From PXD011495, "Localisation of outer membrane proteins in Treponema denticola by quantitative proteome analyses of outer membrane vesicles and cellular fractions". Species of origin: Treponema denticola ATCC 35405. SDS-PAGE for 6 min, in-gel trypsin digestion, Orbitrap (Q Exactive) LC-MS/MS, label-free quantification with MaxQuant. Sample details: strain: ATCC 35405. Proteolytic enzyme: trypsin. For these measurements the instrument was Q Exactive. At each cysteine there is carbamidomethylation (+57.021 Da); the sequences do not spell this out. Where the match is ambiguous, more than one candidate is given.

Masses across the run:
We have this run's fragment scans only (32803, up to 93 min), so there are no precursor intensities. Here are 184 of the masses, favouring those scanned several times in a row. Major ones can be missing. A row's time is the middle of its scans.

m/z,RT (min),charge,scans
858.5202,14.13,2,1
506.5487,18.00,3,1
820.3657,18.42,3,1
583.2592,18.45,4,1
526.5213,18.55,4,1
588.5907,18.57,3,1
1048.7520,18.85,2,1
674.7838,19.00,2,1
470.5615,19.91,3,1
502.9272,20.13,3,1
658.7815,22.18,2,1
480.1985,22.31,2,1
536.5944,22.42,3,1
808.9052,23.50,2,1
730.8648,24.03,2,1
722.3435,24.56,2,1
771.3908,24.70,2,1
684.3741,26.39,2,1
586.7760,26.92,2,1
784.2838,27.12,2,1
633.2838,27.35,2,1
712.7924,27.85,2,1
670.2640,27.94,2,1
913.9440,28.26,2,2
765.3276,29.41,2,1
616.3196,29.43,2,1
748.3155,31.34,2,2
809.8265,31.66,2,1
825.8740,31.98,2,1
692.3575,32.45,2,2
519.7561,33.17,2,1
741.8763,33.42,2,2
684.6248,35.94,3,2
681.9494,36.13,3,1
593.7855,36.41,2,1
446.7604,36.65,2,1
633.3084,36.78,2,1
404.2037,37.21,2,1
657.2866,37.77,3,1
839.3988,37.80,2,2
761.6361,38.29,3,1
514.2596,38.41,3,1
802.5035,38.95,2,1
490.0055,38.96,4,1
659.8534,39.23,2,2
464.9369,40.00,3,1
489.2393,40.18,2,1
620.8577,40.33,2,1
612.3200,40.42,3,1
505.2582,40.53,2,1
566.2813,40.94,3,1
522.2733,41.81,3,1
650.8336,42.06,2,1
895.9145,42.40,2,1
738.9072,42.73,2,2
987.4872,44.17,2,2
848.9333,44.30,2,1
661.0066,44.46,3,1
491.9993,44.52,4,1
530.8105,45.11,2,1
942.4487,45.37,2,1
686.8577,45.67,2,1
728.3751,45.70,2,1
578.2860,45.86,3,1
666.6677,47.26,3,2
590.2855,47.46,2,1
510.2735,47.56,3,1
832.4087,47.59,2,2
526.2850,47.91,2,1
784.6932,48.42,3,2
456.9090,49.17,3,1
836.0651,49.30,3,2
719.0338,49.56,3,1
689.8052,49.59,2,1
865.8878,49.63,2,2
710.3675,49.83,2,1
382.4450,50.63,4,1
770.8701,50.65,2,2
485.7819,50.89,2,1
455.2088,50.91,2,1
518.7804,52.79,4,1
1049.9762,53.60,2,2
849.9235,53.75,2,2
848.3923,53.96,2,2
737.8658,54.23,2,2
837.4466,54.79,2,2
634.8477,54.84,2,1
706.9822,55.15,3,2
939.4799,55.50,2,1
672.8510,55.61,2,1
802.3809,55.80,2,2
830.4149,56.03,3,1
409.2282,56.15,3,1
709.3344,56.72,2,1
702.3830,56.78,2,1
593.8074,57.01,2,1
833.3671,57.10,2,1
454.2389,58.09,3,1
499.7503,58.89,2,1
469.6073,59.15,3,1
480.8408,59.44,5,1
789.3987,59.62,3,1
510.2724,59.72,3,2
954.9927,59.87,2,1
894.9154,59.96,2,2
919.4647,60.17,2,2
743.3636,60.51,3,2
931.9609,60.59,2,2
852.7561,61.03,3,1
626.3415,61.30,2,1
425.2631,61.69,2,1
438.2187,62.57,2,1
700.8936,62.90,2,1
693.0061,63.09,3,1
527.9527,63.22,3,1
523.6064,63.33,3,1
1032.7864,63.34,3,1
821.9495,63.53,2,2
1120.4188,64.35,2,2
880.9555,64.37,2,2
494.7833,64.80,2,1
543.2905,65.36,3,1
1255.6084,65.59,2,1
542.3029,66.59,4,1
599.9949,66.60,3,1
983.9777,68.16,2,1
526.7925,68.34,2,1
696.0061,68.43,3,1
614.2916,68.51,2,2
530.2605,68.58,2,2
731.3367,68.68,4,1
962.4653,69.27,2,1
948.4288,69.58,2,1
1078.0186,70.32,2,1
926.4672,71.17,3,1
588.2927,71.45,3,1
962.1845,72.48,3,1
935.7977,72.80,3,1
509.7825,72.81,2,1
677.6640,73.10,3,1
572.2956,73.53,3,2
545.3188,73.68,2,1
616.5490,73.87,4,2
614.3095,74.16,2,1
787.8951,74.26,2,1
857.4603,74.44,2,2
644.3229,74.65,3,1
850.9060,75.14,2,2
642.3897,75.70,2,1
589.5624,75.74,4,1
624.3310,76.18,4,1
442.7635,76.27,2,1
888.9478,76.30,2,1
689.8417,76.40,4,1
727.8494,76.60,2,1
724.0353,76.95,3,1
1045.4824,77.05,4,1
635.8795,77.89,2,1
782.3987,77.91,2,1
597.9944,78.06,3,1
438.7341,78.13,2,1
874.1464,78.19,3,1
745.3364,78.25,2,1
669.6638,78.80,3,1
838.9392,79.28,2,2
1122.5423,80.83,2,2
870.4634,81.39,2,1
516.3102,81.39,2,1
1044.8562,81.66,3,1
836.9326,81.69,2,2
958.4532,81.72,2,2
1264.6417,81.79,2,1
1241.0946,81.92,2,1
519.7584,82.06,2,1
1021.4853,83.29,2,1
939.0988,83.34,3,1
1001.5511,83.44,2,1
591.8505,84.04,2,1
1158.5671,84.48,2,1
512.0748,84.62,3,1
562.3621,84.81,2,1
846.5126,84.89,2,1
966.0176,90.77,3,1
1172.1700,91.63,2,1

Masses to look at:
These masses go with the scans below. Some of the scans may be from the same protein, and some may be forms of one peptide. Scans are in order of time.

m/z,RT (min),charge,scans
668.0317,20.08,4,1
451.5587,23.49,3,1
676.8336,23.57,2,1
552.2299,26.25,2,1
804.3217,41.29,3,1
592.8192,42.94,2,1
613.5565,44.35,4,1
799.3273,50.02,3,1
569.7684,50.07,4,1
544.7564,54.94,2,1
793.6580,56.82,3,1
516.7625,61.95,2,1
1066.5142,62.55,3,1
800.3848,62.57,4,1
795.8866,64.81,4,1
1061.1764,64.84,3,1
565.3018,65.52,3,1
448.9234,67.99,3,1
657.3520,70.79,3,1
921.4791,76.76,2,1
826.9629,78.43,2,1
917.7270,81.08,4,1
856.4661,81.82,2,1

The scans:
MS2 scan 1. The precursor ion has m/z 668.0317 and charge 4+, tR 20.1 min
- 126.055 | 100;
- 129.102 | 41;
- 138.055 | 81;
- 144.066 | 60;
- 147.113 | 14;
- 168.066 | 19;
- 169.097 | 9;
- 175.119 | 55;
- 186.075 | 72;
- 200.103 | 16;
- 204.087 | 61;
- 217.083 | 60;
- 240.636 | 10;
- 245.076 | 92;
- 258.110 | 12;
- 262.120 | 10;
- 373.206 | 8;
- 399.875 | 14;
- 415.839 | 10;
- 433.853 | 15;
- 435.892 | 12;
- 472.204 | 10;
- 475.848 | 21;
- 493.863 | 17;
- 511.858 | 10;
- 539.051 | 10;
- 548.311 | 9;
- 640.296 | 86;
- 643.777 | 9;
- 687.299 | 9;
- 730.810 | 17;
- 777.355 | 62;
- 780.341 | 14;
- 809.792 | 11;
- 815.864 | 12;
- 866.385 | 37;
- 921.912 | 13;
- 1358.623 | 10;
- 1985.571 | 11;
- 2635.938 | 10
Peak annotations: -
Possible sequences: none found

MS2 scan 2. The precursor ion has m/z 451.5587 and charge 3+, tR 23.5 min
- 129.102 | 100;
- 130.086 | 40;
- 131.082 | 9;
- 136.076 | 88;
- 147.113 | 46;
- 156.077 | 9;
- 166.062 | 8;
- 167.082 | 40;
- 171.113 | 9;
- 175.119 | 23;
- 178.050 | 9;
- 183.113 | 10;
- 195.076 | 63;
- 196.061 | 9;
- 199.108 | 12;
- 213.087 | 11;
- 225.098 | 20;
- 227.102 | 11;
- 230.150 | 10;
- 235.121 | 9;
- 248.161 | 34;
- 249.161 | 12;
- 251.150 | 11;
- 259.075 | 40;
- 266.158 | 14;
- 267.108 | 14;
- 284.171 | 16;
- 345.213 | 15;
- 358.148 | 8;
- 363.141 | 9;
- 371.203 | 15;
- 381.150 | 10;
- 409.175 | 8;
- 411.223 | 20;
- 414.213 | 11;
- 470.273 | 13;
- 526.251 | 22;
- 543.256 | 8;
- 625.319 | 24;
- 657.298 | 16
Peak annotations: 129.102 -> y(1)-H2O+, 130.086 -> y(1)-NH3+, 136.076 -> Y immonium, 147.113 -> y(1)+, 249.161 -> a(2)+, 284.171 -> y(2)+, 363.141 -> HEN-H2O internal, 371.203 -> y(3)+, 381.150 -> HEN internal, 414.213 -> b(3)+, 470.273 -> y(4)+, 543.256 -> b(4)+, 657.298 -> b(5)+
Possible sequences:
  YLHENPEVSHK	99%
Protein: Peptidase, M20/M25/M40 family (TDE_0816, Q73PI3)

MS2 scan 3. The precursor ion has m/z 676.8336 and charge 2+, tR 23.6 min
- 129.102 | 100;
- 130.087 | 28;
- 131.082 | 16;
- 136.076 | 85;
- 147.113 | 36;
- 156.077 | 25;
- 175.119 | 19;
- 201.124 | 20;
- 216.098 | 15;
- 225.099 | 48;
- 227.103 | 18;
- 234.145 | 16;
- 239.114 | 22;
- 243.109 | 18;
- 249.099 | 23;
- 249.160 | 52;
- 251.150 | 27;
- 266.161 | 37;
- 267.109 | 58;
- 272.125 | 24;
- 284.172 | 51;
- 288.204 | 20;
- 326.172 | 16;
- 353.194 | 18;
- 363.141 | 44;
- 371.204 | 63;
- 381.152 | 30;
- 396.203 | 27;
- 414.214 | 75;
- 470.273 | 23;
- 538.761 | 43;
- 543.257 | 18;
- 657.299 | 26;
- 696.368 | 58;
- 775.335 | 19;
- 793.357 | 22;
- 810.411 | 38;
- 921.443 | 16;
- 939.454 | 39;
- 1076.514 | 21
The same neutral mass as scan 2, at another charge and at about the same time. Recurring here: scan 2's b(3)+, b(4)+, b(5)+, y(1)+, y(2)+, y(3)+ and y(4)+.
Peak annotations: 129.102 -> y(1)-H2O+, 130.087 -> y(1)-NH3+, 136.076 -> Y immonium, 147.113 -> y(1)+, 225.099 -> SH internal, 227.103 -> PE internal, 239.114 -> HE-CO internal, 249.099 -> HE-H2O internal, 249.160 -> a(2)+, 251.150 -> LH internal, 266.161 -> y(2)-H2O+, 267.109 -> HE internal, 284.172 -> y(2)+, 326.172 -> PEV internal, 353.194 -> y(3)-H2O+, 363.141 -> HEN-H2O internal, 371.204 -> y(3)+, 381.152 -> HEN internal, 396.203 -> b(3)-H2O+, 414.214 -> b(3)+, 470.273 -> y(4)+, 538.761 -> y(9)++, 543.257 -> b(4)+, 657.299 -> b(5)+, 696.368 -> y(6)+, 810.411 -> y(7)+, 921.443 -> y(8)-H2O+, 939.454 -> y(8)+, 1076.514 -> y(9)+
Possible sequences:
  YLHENPEVSHK	99%
Protein: Peptidase, M20/M25/M40 family (TDE_0816, Q73PI3)

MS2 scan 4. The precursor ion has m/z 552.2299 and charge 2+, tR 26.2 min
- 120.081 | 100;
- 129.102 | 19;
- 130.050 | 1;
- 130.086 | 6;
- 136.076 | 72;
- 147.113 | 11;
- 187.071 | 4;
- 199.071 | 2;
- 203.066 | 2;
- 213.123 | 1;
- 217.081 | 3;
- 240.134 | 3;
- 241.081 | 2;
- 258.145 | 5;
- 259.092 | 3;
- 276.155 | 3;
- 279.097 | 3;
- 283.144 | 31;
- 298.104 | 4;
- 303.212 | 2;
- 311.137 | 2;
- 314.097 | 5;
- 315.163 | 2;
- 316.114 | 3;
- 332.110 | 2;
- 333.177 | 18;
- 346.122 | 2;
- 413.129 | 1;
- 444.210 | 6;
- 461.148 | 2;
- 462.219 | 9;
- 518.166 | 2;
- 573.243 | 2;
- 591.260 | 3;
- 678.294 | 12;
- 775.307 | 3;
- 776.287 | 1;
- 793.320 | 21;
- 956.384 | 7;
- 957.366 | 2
Peak annotations: 120.081 -> F immonium, 129.102 -> y(1)-H2O+, 130.086 -> y(1)-NH3+, 136.076 -> Y immonium, 147.113 -> y(1)+, 187.071 -> EG internal, 199.071 -> SE-H2O internal, 203.066 -> DS internal, 217.081 -> SE internal, 241.081 -> EE-H2O internal, 258.145 -> y(2)-H2O+, 259.092 -> EE internal, 276.155 -> y(2)+, 279.097 -> YD internal, 283.144 -> a(2)+, 298.104 -> EEG-H2O internal, 311.137 -> b(2)+, 314.097 -> DSE-H2O internal, 315.163 -> y(3)-H2O+, 316.114 -> EEG internal, 332.110 -> DSE internal, 333.177 -> y(3)+, 346.122 -> SEE internal, 444.210 -> y(4)-H2O+, 461.148 -> DSEE internal, 462.219 -> y(4)+, 591.260 -> y(5)+, 678.294 -> y(6)+, 775.307 -> y(7)-H2O+, 776.287 -> y(7)-NH3+, 793.320 -> y(7)+, 956.384 -> y(8)+
Possible sequences:
  FYDSEEGEK	99%
Protein: Peptidase, M20/M25/M40 family (TDE_0816, Q73PI3)

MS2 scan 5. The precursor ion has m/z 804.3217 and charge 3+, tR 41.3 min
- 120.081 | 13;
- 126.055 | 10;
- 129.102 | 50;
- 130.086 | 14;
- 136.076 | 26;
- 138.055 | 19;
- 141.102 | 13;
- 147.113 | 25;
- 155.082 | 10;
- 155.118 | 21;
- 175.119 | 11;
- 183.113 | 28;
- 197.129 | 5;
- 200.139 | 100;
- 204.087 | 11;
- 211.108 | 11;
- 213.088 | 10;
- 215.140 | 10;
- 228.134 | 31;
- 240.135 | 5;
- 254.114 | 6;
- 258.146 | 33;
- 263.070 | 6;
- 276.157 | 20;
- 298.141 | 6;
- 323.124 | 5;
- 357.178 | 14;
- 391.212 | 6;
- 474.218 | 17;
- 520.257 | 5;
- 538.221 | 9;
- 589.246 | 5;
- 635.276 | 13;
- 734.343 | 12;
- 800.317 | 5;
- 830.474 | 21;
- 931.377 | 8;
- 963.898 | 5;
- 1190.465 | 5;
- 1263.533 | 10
Peak annotations: 120.081 -> F immonium, 129.102 -> y(1)-H2O+, 130.086 -> y(1)-NH3+, 147.113 -> y(1)+, 200.139 -> a(2)+, 211.108 -> b(2)-NH3+, 228.134 -> b(2)+, 258.146 -> y(2)-H2O+, 263.070 -> DM[+15.9949] internal, 276.157 -> y(2)+, 357.178 -> b(3)+, 474.218 -> y(4)-CH4SO+, 538.221 -> y(4)+, 589.246 -> y(5)-CH4SO+, 800.317 -> y(6)+, 1190.465 -> y(9)+, 1263.533 -> y(10)-CH4SO+
Possible sequences:
  NLEEGM[+15.9949]GAEHHNEFFDM[+15.9949]DEK	90%
Protein: Peptidase, M20/M25/M40 family (TDE_0816, Q73PI3)

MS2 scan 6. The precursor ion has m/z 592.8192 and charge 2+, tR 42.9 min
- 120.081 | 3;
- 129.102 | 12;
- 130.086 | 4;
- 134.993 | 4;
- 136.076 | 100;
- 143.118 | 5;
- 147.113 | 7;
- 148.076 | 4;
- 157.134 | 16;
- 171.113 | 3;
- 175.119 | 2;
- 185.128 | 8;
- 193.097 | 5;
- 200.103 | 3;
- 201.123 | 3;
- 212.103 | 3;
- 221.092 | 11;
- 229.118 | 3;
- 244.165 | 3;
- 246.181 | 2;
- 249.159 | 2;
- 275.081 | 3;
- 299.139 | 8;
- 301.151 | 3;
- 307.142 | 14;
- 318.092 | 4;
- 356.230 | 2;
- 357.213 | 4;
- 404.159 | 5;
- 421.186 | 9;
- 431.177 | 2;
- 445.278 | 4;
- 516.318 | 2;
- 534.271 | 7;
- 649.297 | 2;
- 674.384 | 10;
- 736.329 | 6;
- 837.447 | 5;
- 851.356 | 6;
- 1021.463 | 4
Peak annotations: 129.102 -> y(1)-H2O+, 130.086 -> y(1)-NH3+, 136.076 -> Y immonium, 147.113 -> y(1)+, 157.134 -> a(2)+, 185.128 -> b(2)+, 200.103 -> AQ internal, 246.181 -> y(2)+, 301.151 -> GTAA internal, 356.230 -> y(3)-H2O+, 357.213 -> y(3)-NH3+, 445.278 -> y(4)+, 516.318 -> y(5)+, 674.384 -> y(7)+, 837.447 -> y(8)+
Possible sequences:
  ALYYGTAAQVK	99%
Protein: Peptidase, M20/M25/M40 family (TDE_0816, Q73PI3)
Probable co-eluting peptide: YGLDSDLNCK (2+, m/z 592.77): 221.092 -> b(2)+, 307.142 -> y(2)+, 421.186 -> y(3)+, 534.271 -> y(4)+, 649.297 -> y(5)+, 736.329 -> y(6)+, 851.356 -> y(7)+, 1021.463 -> y(9)+

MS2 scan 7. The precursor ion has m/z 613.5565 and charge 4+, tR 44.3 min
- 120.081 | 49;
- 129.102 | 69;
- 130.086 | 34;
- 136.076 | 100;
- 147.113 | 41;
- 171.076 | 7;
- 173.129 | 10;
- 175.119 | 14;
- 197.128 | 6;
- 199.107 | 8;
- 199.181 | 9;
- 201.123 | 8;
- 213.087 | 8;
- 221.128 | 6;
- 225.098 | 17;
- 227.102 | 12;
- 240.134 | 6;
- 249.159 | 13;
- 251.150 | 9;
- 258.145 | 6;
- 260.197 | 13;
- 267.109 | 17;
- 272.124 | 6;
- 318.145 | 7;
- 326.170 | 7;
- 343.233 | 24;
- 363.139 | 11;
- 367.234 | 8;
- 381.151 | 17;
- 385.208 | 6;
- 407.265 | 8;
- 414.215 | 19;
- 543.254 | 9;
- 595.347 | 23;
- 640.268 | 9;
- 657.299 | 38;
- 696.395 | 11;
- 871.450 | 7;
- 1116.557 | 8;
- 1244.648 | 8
Peak annotations: 120.081 -> F immonium, 129.102 -> y(1)-H2O+, 130.086 -> y(1)-NH3+, 136.076 -> Y immonium, 147.113 -> y(1)+, 199.107 -> PE-CO internal, 225.098 -> SH internal, 227.102 -> PE internal, 240.134 -> KE-H2O internal, 249.159 -> a(2)+, 251.150 -> LH internal, 258.145 -> KE internal, 260.197 -> y(2)+, 267.109 -> HE internal, 326.170 -> PEV internal, 363.139 -> HEN-H2O internal, 381.151 -> HEN internal, 407.265 -> y(3)+, 414.215 -> b(3)+, 543.254 -> b(4)+, 595.347 -> y(5)+, 640.268 -> b(5)-NH3+, 657.299 -> b(5)+, 696.395 -> y(6)+, 1116.557 -> y(9)+, 1244.648 -> y(10)+
Possible sequences:
  YLHENPEVSHKEYQTSTFLK via the M+1 peak	99%
Protein: Peptidase, M20/M25/M40 family (TDE_0816, Q73PI3)

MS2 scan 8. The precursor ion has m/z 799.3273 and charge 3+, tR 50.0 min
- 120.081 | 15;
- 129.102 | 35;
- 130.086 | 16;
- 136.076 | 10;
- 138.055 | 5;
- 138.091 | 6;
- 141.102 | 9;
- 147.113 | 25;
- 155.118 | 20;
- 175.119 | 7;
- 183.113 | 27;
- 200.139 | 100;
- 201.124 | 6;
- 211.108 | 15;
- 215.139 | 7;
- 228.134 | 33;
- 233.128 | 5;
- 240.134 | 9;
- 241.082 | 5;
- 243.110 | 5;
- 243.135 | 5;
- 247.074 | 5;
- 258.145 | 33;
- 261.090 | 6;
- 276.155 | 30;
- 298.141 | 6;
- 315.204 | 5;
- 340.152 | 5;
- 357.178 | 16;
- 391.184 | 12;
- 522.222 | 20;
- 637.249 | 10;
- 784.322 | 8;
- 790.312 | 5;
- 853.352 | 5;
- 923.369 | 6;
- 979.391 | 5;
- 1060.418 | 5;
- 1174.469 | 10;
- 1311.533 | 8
Peak annotations: 120.081 -> F immonium, 129.102 -> y(1)-H2O+, 130.086 -> y(1)-NH3+, 147.113 -> y(1)+, 200.139 -> a(2)+, 211.108 -> b(2)-NH3+, 215.139 -> LE-CO internal, 228.134 -> b(2)+, 243.135 -> LE internal, 247.074 -> DM internal, 258.145 -> y(2)-H2O+, 276.155 -> y(2)+, 340.152 -> b(3)-NH3+, 357.178 -> b(3)+, 391.184 -> y(3)+, 522.222 -> y(4)+, 637.249 -> y(5)+, 784.322 -> y(6)+, 853.352 -> y(14)++, 1060.418 -> y(8)+, 1174.469 -> y(9)+, 1311.533 -> y(10)+
Possible sequences:
  NLEEGM[+15.9949]GAEHHNEFFDMDEK via the M+1 peak	99%
Protein: Peptidase, M20/M25/M40 family (TDE_0816, Q73PI3)

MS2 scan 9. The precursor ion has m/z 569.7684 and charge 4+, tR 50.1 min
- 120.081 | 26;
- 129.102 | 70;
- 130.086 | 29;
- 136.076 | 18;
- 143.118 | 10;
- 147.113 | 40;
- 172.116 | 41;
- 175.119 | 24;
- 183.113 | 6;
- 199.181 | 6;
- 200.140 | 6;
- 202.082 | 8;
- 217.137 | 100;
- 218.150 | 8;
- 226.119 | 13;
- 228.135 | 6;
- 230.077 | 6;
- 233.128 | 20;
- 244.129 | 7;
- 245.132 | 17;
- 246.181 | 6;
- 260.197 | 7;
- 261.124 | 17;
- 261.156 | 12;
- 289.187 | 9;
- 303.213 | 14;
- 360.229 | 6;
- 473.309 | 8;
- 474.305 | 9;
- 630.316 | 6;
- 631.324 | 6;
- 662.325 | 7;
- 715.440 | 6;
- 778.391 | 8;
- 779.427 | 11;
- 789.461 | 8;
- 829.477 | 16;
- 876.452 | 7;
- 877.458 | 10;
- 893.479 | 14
Peak annotations: 129.102 -> y(1)-H2O+, 130.086 -> y(1)-NH3+, 147.113 -> y(1)+, 200.140 -> y(2)-H2O+, 202.082 -> a(2)+, 218.150 -> y(2)+, 230.077 -> b(2)+, 289.187 -> y(3)+, 473.309 -> y(5)+
Possible sequences:
  NDGAMHACAHDGHMAIILAAAK via the M+1 peak	90%
Protein: Peptidase, M20/M25/M40 family (TDE_0816, Q73PI3)

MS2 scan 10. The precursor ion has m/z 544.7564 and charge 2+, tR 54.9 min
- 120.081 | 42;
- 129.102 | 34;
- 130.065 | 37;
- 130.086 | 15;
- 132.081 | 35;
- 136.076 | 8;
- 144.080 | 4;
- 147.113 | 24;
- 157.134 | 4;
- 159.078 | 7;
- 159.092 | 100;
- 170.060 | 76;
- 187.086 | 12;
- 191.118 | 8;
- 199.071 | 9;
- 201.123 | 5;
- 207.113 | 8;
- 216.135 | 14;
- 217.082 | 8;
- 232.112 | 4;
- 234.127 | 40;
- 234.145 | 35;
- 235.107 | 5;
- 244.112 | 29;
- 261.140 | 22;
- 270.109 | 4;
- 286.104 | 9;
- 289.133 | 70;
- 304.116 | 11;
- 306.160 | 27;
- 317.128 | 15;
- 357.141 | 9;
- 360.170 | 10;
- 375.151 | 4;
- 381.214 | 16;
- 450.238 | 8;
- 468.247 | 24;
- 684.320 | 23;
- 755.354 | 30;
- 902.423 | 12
Peak annotations: 120.081 -> F immonium, 129.102 -> y(1)-H2O+, 130.086 -> y(1)-NH3+, 147.113 -> y(1)+, 159.078 -> AS internal, 159.092 -> W immonium, 199.071 -> SE-H2O internal, 207.113 -> SF-CO internal, 216.135 -> y(2)-H2O+, 217.082 -> SE internal, 234.145 -> y(2)+, 235.107 -> SF internal, 286.104 -> SES-H2O internal, 304.116 -> SES internal, 306.160 -> a(2)+, 375.151 -> ASES internal, 381.214 -> y(3)+, 450.238 -> y(4)-H2O+, 468.247 -> y(4)+, 684.320 -> y(6)+, 755.354 -> y(7)+, 902.423 -> y(8)+
Possible sequences:
  WFASESFSK	99%
Protein: Peptidase, M20/M25/M40 family (TDE_0816, Q73PI3)

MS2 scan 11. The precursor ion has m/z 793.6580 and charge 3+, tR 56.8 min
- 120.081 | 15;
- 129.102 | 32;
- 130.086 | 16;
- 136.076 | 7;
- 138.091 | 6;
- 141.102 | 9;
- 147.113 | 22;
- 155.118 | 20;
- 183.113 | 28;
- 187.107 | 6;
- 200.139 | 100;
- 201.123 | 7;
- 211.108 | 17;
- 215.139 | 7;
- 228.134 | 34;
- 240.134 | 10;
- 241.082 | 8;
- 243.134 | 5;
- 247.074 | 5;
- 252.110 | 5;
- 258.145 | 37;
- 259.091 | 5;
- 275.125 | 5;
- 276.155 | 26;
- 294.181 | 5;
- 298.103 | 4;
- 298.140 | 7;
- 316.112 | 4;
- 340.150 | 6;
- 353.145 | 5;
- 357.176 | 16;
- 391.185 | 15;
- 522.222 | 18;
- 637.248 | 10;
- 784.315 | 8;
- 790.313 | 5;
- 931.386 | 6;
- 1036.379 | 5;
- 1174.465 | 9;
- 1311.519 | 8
Compared with scan 5, this peptide measures about 31.99 Da lighter. Shared peaks include that scan's b(2)+, b(3)+, y(1)+ and y(2)+.
Peak annotations: 120.081 -> F immonium, 129.102 -> y(1)-H2O+, 130.086 -> y(1)-NH3+, 147.113 -> y(1)+, 200.139 -> a(2)+, 211.108 -> b(2)-NH3+, 215.139 -> LE-CO internal, 228.134 -> b(2)+, 241.082 -> EE-H2O internal, 243.134 -> LE internal, 247.074 -> DM internal, 252.110 -> HN internal, 258.145 -> y(2)-H2O+, 259.091 -> EE internal, 275.125 -> HH internal, 276.155 -> y(2)+, 298.103 -> EEG-H2O internal, 316.112 -> EEG internal, 340.150 -> b(3)-NH3+, 357.176 -> b(3)+, 391.185 -> y(3)+, 522.222 -> y(4)+, 637.248 -> y(5)+, 784.315 -> y(6)+, 931.386 -> b(9)+, 1174.465 -> y(9)+, 1311.519 -> y(10)+
Possible sequences:
  NLEEGMGAEHHNEFFDMDEK	99%
Protein: Peptidase, M20/M25/M40 family (TDE_0816, Q73PI3)

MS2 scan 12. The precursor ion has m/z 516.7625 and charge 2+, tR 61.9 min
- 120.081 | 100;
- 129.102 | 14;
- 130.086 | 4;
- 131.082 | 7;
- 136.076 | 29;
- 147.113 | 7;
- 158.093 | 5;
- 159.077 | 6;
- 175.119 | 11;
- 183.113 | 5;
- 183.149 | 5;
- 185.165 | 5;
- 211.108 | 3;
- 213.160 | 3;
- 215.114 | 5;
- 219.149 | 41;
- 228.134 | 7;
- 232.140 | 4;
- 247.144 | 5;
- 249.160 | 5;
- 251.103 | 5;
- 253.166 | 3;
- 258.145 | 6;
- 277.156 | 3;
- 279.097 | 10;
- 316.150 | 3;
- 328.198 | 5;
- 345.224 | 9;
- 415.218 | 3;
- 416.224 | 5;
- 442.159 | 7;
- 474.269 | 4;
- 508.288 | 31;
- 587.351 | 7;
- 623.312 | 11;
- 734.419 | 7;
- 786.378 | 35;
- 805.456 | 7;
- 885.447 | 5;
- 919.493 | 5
Peak annotations: 120.081 -> F immonium, 136.076 -> Y immonium, 215.114 -> y(2)-NH3+, 219.149 -> a(2)+, 232.140 -> y(2)+, 247.144 -> b(2)+, 249.160 -> YL-CO internal, 251.103 -> YD-CO internal, 277.156 -> YL internal, 279.097 -> YD internal, 328.198 -> y(3)-NH3+, 345.224 -> y(3)+, 442.159 -> YDY internal, 508.288 -> y(4)+, 623.312 -> y(5)+, 786.378 -> y(6)+, 885.447 -> y(7)+
Possible sequences:
  FVYDYLRG	99%
Protein: Peptidase, M20/M25/M40 family (TDE_0816, Q73PI3)

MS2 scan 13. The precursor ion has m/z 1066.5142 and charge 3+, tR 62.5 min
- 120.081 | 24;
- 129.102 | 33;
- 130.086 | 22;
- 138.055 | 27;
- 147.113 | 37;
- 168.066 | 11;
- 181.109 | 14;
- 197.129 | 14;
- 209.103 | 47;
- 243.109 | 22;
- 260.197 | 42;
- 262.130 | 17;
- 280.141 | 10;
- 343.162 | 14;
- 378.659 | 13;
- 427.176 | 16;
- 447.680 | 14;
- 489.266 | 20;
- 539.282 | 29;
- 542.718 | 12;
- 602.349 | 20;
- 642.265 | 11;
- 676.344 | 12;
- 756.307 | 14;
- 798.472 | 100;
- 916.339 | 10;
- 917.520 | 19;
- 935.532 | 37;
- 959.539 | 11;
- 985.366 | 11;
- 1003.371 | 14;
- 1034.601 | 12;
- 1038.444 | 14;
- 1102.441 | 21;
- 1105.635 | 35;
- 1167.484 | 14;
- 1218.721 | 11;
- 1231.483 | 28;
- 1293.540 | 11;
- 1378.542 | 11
Peak annotations: 120.081 -> F immonium, 129.102 -> y(1)-H2O+, 130.086 -> y(1)-NH3+, 147.113 -> y(1)+, 181.109 -> a(2)+, 197.129 -> PV internal, 209.103 -> b(2)+, 243.109 -> QN internal, 260.197 -> y(2)+, 262.130 -> b(3)-H2O+, 280.141 -> b(3)+, 343.162 -> IND internal, 378.659 -> b(7)++, 427.176 -> b(4)+, 489.266 -> y(4)+, 539.282 -> PVIND internal, 542.718 -> b(10)-H2O++, 602.349 -> y(5)+, 642.265 -> b(6)+, 756.307 -> b(7)+, 798.472 -> y(7)+, 916.339 -> b(8)+, 917.520 -> y(8)-H2O+, 935.532 -> y(8)+, 985.366 -> b(9)-H2O+, 1003.371 -> b(9)+, 1034.601 -> y(9)+, 1038.444 -> b(10)-CH4SO+, 1102.441 -> b(10)+, 1105.635 -> y(10)+, 1167.484 -> b(11)-CH4SO+, 1218.721 -> y(11)+, 1231.483 -> b(11)+, 1378.542 -> b(12)+
Possible sequences:
  HAAM[+15.9949]SQNCSVEFTEGANQIAVHPVINDIK via the M+1 peak	98%
Protein: Peptidase, M20/M25/M40 family (TDE_0816, Q73PI3)

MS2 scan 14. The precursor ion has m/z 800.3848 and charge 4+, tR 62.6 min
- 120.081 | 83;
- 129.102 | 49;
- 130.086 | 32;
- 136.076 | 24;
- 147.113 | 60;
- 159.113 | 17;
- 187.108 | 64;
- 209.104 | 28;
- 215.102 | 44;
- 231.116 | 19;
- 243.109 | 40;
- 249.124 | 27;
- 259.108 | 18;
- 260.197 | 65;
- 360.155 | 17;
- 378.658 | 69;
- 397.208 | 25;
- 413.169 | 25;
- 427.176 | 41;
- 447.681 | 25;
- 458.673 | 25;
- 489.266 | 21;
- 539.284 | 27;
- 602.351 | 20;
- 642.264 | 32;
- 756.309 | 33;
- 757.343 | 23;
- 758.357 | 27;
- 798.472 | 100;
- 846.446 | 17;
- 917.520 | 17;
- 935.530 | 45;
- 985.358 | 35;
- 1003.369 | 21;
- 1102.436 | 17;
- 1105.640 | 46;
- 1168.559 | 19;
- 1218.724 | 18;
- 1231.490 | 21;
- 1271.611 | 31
Peak annotations: 120.081 -> F immonium, 129.102 -> y(1)-H2O+, 130.086 -> y(1)-NH3+, 147.113 -> y(1)+, 159.113 -> SV-CO internal, 187.108 -> SV internal, 209.104 -> b(2)+, 243.109 -> QN internal, 249.124 -> FT internal, 260.197 -> y(2)+, 378.658 -> b(7)++, 427.176 -> b(4)+, 458.673 -> b(8)++, 489.266 -> y(4)+, 539.284 -> PVIND internal, 602.351 -> y(5)+, 642.264 -> b(6)+, 756.309 -> b(7)+, 798.472 -> y(7)+, 917.520 -> y(8)-H2O+, 935.530 -> y(8)+, 985.358 -> b(9)-H2O+, 1003.369 -> b(9)+, 1102.436 -> b(10)+, 1105.640 -> y(10)+, 1218.724 -> y(11)+, 1231.490 -> b(11)+
Possible sequences:
  HAAM[+15.9949]SQNCSVEFTEGANQIAVHPVINDIK via the M+2 peak	95%
Protein: Peptidase, M20/M25/M40 family (TDE_0816, Q73PI3)

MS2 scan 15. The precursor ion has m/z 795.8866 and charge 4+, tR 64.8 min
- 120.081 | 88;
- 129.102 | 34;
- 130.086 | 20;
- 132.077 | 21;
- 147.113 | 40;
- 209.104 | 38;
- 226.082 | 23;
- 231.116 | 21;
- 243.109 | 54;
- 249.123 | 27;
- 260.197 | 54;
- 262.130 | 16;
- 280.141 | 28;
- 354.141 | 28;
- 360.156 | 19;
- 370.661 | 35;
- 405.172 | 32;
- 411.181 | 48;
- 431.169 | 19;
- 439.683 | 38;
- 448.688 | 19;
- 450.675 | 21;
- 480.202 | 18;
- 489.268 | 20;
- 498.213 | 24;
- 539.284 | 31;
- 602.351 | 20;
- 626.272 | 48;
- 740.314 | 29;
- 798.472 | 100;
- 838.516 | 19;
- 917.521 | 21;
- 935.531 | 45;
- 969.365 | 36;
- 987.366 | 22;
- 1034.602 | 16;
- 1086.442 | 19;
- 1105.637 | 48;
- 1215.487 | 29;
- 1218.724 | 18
Peak annotations: 120.081 -> F immonium, 129.102 -> y(1)-H2O+, 130.086 -> y(1)-NH3+, 147.113 -> y(1)+, 209.104 -> b(2)+, 243.109 -> QN internal, 249.123 -> FT internal, 260.197 -> y(2)+, 262.130 -> b(3)-H2O+, 280.141 -> b(3)+, 370.661 -> b(7)++, 411.181 -> b(4)+, 450.675 -> b(8)++, 480.202 -> b(5)-H2O+, 489.268 -> y(4)+, 498.213 -> b(5)+, 539.284 -> PVIND internal, 602.351 -> y(5)+, 626.272 -> b(6)+, 740.314 -> b(7)+, 798.472 -> y(7)+, 917.521 -> y(8)-H2O+, 935.531 -> y(8)+, 969.365 -> b(9)-H2O+, 1034.602 -> y(9)+, 1086.442 -> b(10)+, 1105.637 -> y(10)+, 1215.487 -> b(11)+, 1218.724 -> y(11)+
Possible sequences:
  HAAMSQNCSVEFTEGANQIAVHPVINDIK	99%
Protein: Peptidase, M20/M25/M40 family (TDE_0816, Q73PI3)

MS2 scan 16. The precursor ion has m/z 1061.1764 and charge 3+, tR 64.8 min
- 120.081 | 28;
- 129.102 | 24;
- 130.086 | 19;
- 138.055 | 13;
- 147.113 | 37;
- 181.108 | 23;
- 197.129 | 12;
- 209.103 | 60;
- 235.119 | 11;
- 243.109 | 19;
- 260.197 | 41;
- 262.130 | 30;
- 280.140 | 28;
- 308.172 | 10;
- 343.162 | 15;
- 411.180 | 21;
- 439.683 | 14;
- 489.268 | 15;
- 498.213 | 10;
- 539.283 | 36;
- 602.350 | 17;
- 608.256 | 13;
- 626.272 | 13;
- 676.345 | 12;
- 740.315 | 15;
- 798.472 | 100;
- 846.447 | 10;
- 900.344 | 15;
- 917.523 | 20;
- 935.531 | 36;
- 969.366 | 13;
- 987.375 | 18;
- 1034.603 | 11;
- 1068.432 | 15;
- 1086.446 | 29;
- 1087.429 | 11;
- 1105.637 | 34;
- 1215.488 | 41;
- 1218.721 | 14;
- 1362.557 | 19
Peak annotations: 120.081 -> F immonium, 129.102 -> y(1)-H2O+, 130.086 -> y(1)-NH3+, 147.113 -> y(1)+, 181.108 -> a(2)+, 197.129 -> PV internal, 209.103 -> b(2)+, 235.119 -> HP internal, 243.109 -> QN internal, 260.197 -> y(2)+, 262.130 -> b(3)-H2O+, 280.140 -> b(3)+, 308.172 -> AVH internal, 343.162 -> IND internal, 411.180 -> b(4)+, 489.268 -> y(4)+, 498.213 -> b(5)+, 539.283 -> PVIND internal, 602.350 -> y(5)+, 626.272 -> b(6)+, 740.315 -> b(7)+, 798.472 -> y(7)+, 900.344 -> b(8)+, 917.523 -> y(8)-H2O+, 935.531 -> y(8)+, 969.366 -> b(9)-H2O+, 987.375 -> b(9)+, 1034.603 -> y(9)+, 1068.432 -> b(10)-H2O+, 1086.446 -> b(10)+, 1105.637 -> y(10)+, 1215.488 -> b(11)+, 1218.721 -> y(11)+, 1362.557 -> b(12)+
Possible sequences:
  HAAMSQNCSVEFTEGANQIAVHPVINDIK via the M+1 peak	75%
  HAAMSQNCSVEFTEGAN[+0.9840]QIAVHPVINDIK	20%
  HAAMSQNCSVEFTEGANQ[+0.9840]IAVHPVINDIK	5%
Protein: Peptidase, M20/M25/M40 family (TDE_0816, Q73PI3)

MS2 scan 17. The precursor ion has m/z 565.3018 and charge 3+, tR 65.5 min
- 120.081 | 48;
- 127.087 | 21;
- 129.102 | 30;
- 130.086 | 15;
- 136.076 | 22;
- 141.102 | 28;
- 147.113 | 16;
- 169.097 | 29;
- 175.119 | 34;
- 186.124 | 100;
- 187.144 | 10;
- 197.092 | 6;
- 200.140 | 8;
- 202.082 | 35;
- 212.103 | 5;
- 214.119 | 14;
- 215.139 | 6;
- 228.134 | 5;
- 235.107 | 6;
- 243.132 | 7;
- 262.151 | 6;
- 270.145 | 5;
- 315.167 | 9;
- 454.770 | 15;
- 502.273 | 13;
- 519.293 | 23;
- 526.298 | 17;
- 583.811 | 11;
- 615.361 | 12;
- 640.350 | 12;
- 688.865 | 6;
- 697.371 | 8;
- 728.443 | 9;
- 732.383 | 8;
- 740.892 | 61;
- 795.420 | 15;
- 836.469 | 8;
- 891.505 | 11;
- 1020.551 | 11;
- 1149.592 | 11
Peak annotations: 136.076 -> Y immonium, 175.119 -> y(1)+, 186.124 -> a(2)+, 197.092 -> b(2)-NH3+, 200.140 -> NL-CO internal, 202.082 -> SN internal, 214.119 -> b(2)+, 215.139 -> LE-CO internal, 228.134 -> NL internal, 243.132 -> LE internal, 315.167 -> SNL internal, 454.770 -> y(7)++, 502.273 -> y(4)-NH3+, 519.293 -> y(4)+, 583.811 -> y(9)++, 615.361 -> y(5)-NH3+, 640.350 -> y(10)++, 688.865 -> y(11)-NH3++, 697.371 -> y(11)++, 728.443 -> y(6)-NH3+, 732.383 -> y(12)-NH3++, 740.892 -> y(12)++, 891.505 -> y(7)-NH3+, 1020.551 -> y(8)-NH3+, 1149.592 -> y(9)-NH3+
Possible sequences:
  NVSNLEEYLISTRR	99%
Protein: Peptidase, M20/M25/M40 family (TDE_0816, Q73PI3)

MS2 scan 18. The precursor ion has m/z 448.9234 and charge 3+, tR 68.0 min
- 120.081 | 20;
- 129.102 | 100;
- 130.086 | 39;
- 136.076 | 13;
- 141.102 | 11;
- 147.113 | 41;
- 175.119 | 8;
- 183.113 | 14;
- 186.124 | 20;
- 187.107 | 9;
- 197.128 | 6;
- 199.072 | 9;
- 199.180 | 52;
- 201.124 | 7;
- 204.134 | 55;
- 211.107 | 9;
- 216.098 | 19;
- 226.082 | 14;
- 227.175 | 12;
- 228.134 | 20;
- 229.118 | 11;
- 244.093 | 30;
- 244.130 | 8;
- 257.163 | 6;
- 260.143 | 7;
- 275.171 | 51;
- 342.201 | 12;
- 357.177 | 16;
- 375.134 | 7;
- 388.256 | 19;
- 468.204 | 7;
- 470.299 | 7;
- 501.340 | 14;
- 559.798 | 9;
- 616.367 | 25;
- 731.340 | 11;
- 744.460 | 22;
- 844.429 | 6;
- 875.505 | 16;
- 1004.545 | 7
Peak annotations: 129.102 -> y(1)-H2O+, 130.086 -> y(1)-NH3+, 147.113 -> y(1)+, 186.124 -> y(2)-H2O+, 187.107 -> y(2)-NH3+, 199.180 -> a(2)+, 201.124 -> DL-CO internal, 204.134 -> y(2)+, 216.098 -> NE-CO internal, 226.082 -> NE-H2O internal, 227.175 -> b(2)+, 228.134 -> LN internal, 229.118 -> DL internal, 244.093 -> NE internal, 244.130 -> KD internal, 257.163 -> y(3)-H2O+, 260.143 -> MK internal, 275.171 -> y(3)+, 342.201 -> DLL internal, 357.177 -> LNE internal, 375.134 -> NEM internal, 388.256 -> y(4)+, 470.299 -> KDLL internal, 501.340 -> y(5)+, 559.798 -> y(10)++, 616.367 -> y(6)+, 744.460 -> y(7)+, 844.429 -> b(7)+, 875.505 -> y(8)+, 1004.545 -> y(9)+
Possible sequences:
  ILNEMKDLLAGK	99%
Protein: Peptidase, M20/M25/M40 family (TDE_0816, Q73PI3)

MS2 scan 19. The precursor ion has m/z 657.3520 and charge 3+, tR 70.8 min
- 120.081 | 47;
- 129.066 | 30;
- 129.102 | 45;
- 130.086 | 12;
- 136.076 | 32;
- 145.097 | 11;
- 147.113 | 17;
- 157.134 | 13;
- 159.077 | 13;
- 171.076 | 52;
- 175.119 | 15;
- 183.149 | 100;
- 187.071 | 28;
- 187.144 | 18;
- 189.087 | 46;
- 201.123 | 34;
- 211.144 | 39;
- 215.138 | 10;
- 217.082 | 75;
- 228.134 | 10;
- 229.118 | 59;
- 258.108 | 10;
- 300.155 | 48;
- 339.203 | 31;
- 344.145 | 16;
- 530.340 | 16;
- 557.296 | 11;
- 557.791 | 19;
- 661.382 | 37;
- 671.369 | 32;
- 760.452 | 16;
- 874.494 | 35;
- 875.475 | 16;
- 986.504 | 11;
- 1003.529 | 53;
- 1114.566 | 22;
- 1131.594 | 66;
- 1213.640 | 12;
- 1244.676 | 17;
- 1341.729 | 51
Peak annotations: 129.102 -> y(1)-H2O+, 130.086 -> y(1)-NH3+, 147.113 -> y(1)+, 159.077 -> DA-CO internal, 183.149 -> LP-CO internal, 187.071 -> DA internal, 189.087 -> a(2)+, 201.123 -> DI-CO internal, 211.144 -> LP internal, 217.082 -> b(2)+, 228.134 -> NL internal, 229.118 -> DI internal, 258.108 -> QE internal, 300.155 -> IDA internal, 339.203 -> PIQ internal, 344.145 -> DID internal, 530.340 -> y(4)+, 557.296 -> y(9)-H2O++, 557.791 -> y(9)-NH3++, 661.382 -> y(5)+, 671.369 -> y(11)++, 760.452 -> y(6)+, 874.494 -> y(7)+, 986.504 -> y(8)-NH3+, 1003.529 -> y(8)+, 1114.566 -> y(9)-NH3+, 1131.594 -> y(9)+, 1244.676 -> y(10)+, 1341.729 -> y(11)+
Possible sequences:
  TDIDALPIQENVMNLRK	99%
Protein: Peptidase, M20/M25/M40 family (TDE_0816, Q73PI3)

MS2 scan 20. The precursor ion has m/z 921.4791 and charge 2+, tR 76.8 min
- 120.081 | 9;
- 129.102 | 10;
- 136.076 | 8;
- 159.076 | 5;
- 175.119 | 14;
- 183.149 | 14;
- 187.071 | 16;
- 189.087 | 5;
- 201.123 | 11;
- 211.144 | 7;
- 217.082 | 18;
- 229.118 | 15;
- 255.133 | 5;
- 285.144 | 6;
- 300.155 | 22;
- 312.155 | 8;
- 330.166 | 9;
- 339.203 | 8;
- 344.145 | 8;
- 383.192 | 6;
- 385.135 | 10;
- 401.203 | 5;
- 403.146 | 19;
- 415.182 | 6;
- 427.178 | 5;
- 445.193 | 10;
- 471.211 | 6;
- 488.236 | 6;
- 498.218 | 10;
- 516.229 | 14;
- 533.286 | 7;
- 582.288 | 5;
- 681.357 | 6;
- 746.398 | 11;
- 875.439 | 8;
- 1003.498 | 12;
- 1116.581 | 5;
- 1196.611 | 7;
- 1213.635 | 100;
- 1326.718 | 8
Compared with scan 19, the neutral mass is about 128.09 Da lighter. Shared peaks include that scan's b(2)+. Moved by the same mass: that scan's y(5)+ to 533.286 (y(4)+ here), y(7)+ to 746.398 (y(6)+ here), y(8)+ to 875.439 (y(7)+ here), y(9)+ to 1003.498 (y(8)+ here), y(10)+ to 1116.581 (y(9)+ here).
Peak annotations: 159.076 -> DA-CO internal, 175.119 -> y(1)+, 183.149 -> LP-CO internal, 187.071 -> DA internal, 189.087 -> a(2)+, 201.123 -> DI-CO internal, 211.144 -> LP internal, 217.082 -> b(2)+, 229.118 -> DI internal, 300.155 -> IDA internal, 312.155 -> b(3)-H2O+, 330.166 -> b(3)+, 339.203 -> PIQ internal, 344.145 -> DID internal, 415.182 -> DIDA internal, 427.178 -> b(4)-H2O+, 445.193 -> b(4)+, 488.236 -> a(5)+, 498.218 -> b(5)-H2O+, 516.229 -> b(5)+, 533.286 -> y(4)+, 582.288 -> PIQEN internal, 681.357 -> PIQENV internal, 746.398 -> y(6)+, 875.439 -> y(7)+, 1003.498 -> y(8)+, 1116.581 -> y(9)+, 1196.611 -> y(10)-NH3+, 1213.635 -> y(10)+, 1326.718 -> y(11)+
Possible sequences:
  TDIDALPIQENVMNLR	99%
Protein: Peptidase, M20/M25/M40 family (TDE_0816, Q73PI3)

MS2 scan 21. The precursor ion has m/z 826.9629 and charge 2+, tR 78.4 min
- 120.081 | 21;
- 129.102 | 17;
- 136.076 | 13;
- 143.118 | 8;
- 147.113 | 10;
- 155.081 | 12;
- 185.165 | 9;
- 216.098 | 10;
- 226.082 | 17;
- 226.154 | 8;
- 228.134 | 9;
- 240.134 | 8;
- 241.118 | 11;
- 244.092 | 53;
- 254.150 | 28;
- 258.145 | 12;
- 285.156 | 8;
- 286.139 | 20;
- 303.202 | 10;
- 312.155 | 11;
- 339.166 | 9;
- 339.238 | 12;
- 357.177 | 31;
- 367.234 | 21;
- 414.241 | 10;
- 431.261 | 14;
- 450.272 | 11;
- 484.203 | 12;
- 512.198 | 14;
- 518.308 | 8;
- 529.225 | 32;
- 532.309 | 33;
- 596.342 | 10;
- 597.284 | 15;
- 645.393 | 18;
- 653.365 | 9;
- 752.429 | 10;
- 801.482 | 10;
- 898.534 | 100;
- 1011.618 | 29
Peak annotations: 129.102 -> y(1)-H2O+, 147.113 -> y(1)+, 155.081 -> PG internal, 216.098 -> NE-CO internal, 226.082 -> NE-H2O internal, 228.134 -> IN internal, 244.092 -> NE internal, 254.150 -> PGV internal, 258.145 -> a(3)+, 285.156 -> GIN internal, 286.139 -> b(3)+, 303.202 -> y(3)+, 339.166 -> INE-H2O internal, 357.177 -> INE internal, 367.234 -> LPGV internal, 431.261 -> y(4)+, 512.198 -> b(5)-NH3+, 529.225 -> b(5)+, 532.309 -> y(5)+, 596.342 -> PGVLTQ internal, 645.393 -> y(6)+, 801.482 -> y(8)+, 898.534 -> y(9)+, 1011.618 -> y(10)+
Possible sequences:
  DGINEILPGVLTQGVK	99%
Protein: Peptidase, M20/M25/M40 family (TDE_0816, Q73PI3)

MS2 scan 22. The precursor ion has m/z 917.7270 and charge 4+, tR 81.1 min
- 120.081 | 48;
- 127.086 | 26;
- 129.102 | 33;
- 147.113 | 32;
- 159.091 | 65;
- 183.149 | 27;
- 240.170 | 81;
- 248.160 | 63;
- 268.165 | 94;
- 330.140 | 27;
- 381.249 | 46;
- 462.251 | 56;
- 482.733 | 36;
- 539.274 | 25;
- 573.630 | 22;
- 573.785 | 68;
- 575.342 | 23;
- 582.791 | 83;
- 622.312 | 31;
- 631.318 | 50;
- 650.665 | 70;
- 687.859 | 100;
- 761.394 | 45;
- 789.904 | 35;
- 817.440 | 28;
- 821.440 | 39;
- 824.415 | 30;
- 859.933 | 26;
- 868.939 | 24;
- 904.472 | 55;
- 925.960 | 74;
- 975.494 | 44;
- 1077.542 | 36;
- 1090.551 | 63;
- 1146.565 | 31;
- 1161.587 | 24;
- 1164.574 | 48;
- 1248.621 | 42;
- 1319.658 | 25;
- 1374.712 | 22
Peak annotations: 120.081 -> F immonium, 129.102 -> y(1)-H2O+, 147.113 -> y(1)+, 159.091 -> W immonium, 248.160 -> y(2)+, 330.140 -> SNQ internal, 462.251 -> y(4)+, 482.733 -> b(10)++, 539.274 -> b(11)++, 573.785 -> b(12)-H2O++, 575.342 -> y(5)+, 582.791 -> b(12)++, 622.312 -> b(13)-H2O++, 631.318 -> b(13)++, 650.665 -> b(20)+++, 687.859 -> b(14)++, 761.394 -> b(15)++, 789.904 -> b(16)++, 817.440 -> y(7)+, 824.415 -> b(17)-H2O++, 859.933 -> b(18)-H2O++, 868.939 -> b(18)++, 904.472 -> y(8)+, 925.960 -> b(19)++, 975.494 -> b(20)++, 1077.542 -> b(11)+, 1090.551 -> y(9)+, 1146.565 -> b(12)-H2O+, 1161.587 -> y(10)+, 1164.574 -> b(12)+, 1248.621 -> y(11)+, 1319.658 -> y(12)+, 1374.712 -> b(14)+
Possible sequences:
  GGHGSRPDLSISPIFGSANVLTALASAWSNQIDVTK via the M+1 peak	99%
Protein: Peptidase, M20/M25/M40 family (TDE_0816, Q73PI3)

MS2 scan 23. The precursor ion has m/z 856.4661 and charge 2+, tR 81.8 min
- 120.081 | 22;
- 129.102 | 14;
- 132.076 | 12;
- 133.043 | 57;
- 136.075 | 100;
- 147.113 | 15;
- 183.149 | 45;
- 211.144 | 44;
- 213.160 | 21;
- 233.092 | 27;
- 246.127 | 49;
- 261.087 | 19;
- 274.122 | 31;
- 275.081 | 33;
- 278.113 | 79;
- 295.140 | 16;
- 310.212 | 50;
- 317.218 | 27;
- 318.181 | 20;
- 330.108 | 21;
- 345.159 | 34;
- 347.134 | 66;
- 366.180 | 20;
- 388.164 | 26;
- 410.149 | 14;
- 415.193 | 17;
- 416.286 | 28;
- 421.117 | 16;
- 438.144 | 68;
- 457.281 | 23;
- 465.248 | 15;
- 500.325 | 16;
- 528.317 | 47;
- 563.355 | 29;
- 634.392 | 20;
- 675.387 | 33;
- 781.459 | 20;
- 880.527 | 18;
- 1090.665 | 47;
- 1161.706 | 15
Peak annotations: 120.081 -> F immonium, 129.102 -> y(1)-H2O+, 133.043 -> C(cam) immonium, 136.075 -> Y immonium, 147.113 -> y(1)+, 183.149 -> PI-CO internal, 211.144 -> PI internal, 213.160 -> IV internal, 246.127 -> CL-CO internal, 261.087 -> b(2)-NH3+, 274.122 -> CL internal, 275.081 -> NC internal, 278.113 -> b(2)+, 310.212 -> PIV internal, 317.218 -> y(3)+, 318.181 -> VFA internal, 345.159 -> CLA internal, 366.180 -> FAF internal, 388.164 -> NCL internal, 410.149 -> a(3)+, 416.286 -> y(4)+, 421.117 -> b(3)-NH3+, 438.144 -> b(3)+, 457.281 -> PIVF internal, 465.248 -> VFAF internal, 528.317 -> PIVFA internal, 563.355 -> y(5)+, 634.392 -> y(6)+, 675.387 -> PIVFAF internal, 781.459 -> y(7)+, 880.527 -> y(8)+, 1090.665 -> y(10)+, 1161.706 -> y(11)+
Possible sequences:
  YNCLAPIVFAFVGIK	99%
Protein: Peptidase, M20/M25/M40 family (TDE_0816, Q73PI3)

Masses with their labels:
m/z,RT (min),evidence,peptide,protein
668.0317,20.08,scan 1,no label,-
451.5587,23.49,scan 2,YLHENPEVSHK,"Peptidase, M20/M25/M40 family (Q73PI3)"
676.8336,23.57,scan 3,YLHENPEVSHK,"Peptidase, M20/M25/M40 family (Q73PI3)"
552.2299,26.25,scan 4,FYDSEEGEK,"Peptidase, M20/M25/M40 family (Q73PI3)"
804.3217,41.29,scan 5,NLEEGM[+15.9949]GAEHHNEFFDM[+15.9949]DEK,"Peptidase, M20/M25/M40 family (Q73PI3)"
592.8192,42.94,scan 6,ALYYGTAAQVK,"Peptidase, M20/M25/M40 family (Q73PI3)"
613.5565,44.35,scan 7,YLHENPEVSHKEYQTSTFLK via the M+1 peak,"Peptidase, M20/M25/M40 family (Q73PI3)"
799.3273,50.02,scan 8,NLEEGM[+15.9949]GAEHHNEFFDMDEK via the M+1 peak,"Peptidase, M20/M25/M40 family (Q73PI3)"
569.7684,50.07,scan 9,NDGAMHACAHDGHMAIILAAAK via the M+1 peak,"Peptidase, M20/M25/M40 family (Q73PI3)"
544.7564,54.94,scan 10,WFASESFSK,"Peptidase, M20/M25/M40 family (Q73PI3)"
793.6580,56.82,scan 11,NLEEGMGAEHHNEFFDMDEK,"Peptidase, M20/M25/M40 family (Q73PI3)"
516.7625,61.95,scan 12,FVYDYLRG,"Peptidase, M20/M25/M40 family (Q73PI3)"
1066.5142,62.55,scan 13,HAAM[+15.9949]SQNCSVEFTEGANQIAVHPVINDIK via the M+1 peak,"Peptidase, M20/M25/M40 family (Q73PI3)"
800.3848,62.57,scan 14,HAAM[+15.9949]SQNCSVEFTEGANQIAVHPVINDIK via the M+2 peak,"Peptidase, M20/M25/M40 family (Q73PI3)"
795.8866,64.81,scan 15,HAAMSQNCSVEFTEGANQIAVHPVINDIK,"Peptidase, M20/M25/M40 family (Q73PI3)"
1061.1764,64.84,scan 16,HAAMSQNCSVEFTEGANQIAVHPVINDIK via the M+1 peak (uncertain),"Peptidase, M20/M25/M40 family (Q73PI3)"
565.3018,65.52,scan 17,NVSNLEEYLISTRR,"Peptidase, M20/M25/M40 family (Q73PI3)"
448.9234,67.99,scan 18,ILNEMKDLLAGK,"Peptidase, M20/M25/M40 family (Q73PI3)"
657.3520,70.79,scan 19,TDIDALPIQENVMNLRK,"Peptidase, M20/M25/M40 family (Q73PI3)"
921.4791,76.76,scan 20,TDIDALPIQENVMNLR,"Peptidase, M20/M25/M40 family (Q73PI3)"
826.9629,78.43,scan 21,DGINEILPGVLTQGVK,"Peptidase, M20/M25/M40 family (Q73PI3)"
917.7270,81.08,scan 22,GGHGSRPDLSISPIFGSANVLTALASAWSNQIDVTK via the M+1 peak,"Peptidase, M20/M25/M40 family (Q73PI3)"
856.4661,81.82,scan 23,YNCLAPIVFAFVGIK,"Peptidase, M20/M25/M40 family (Q73PI3)"

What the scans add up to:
- Scans 2, 3, 4, 5, 6, 7, 8, 9, 10, 11, 12, 13, 14, 15, 16, 17, 18, 19, 20, 21, 22 and 23: 16 peptides of Peptidase, M20/M25/M40 family (TDE_0816, Q73PI3). These scans cover residues 9-42, 77-93, 101-134, 200-235, 265-273, 284-312 and 319-397 of its 397 residues.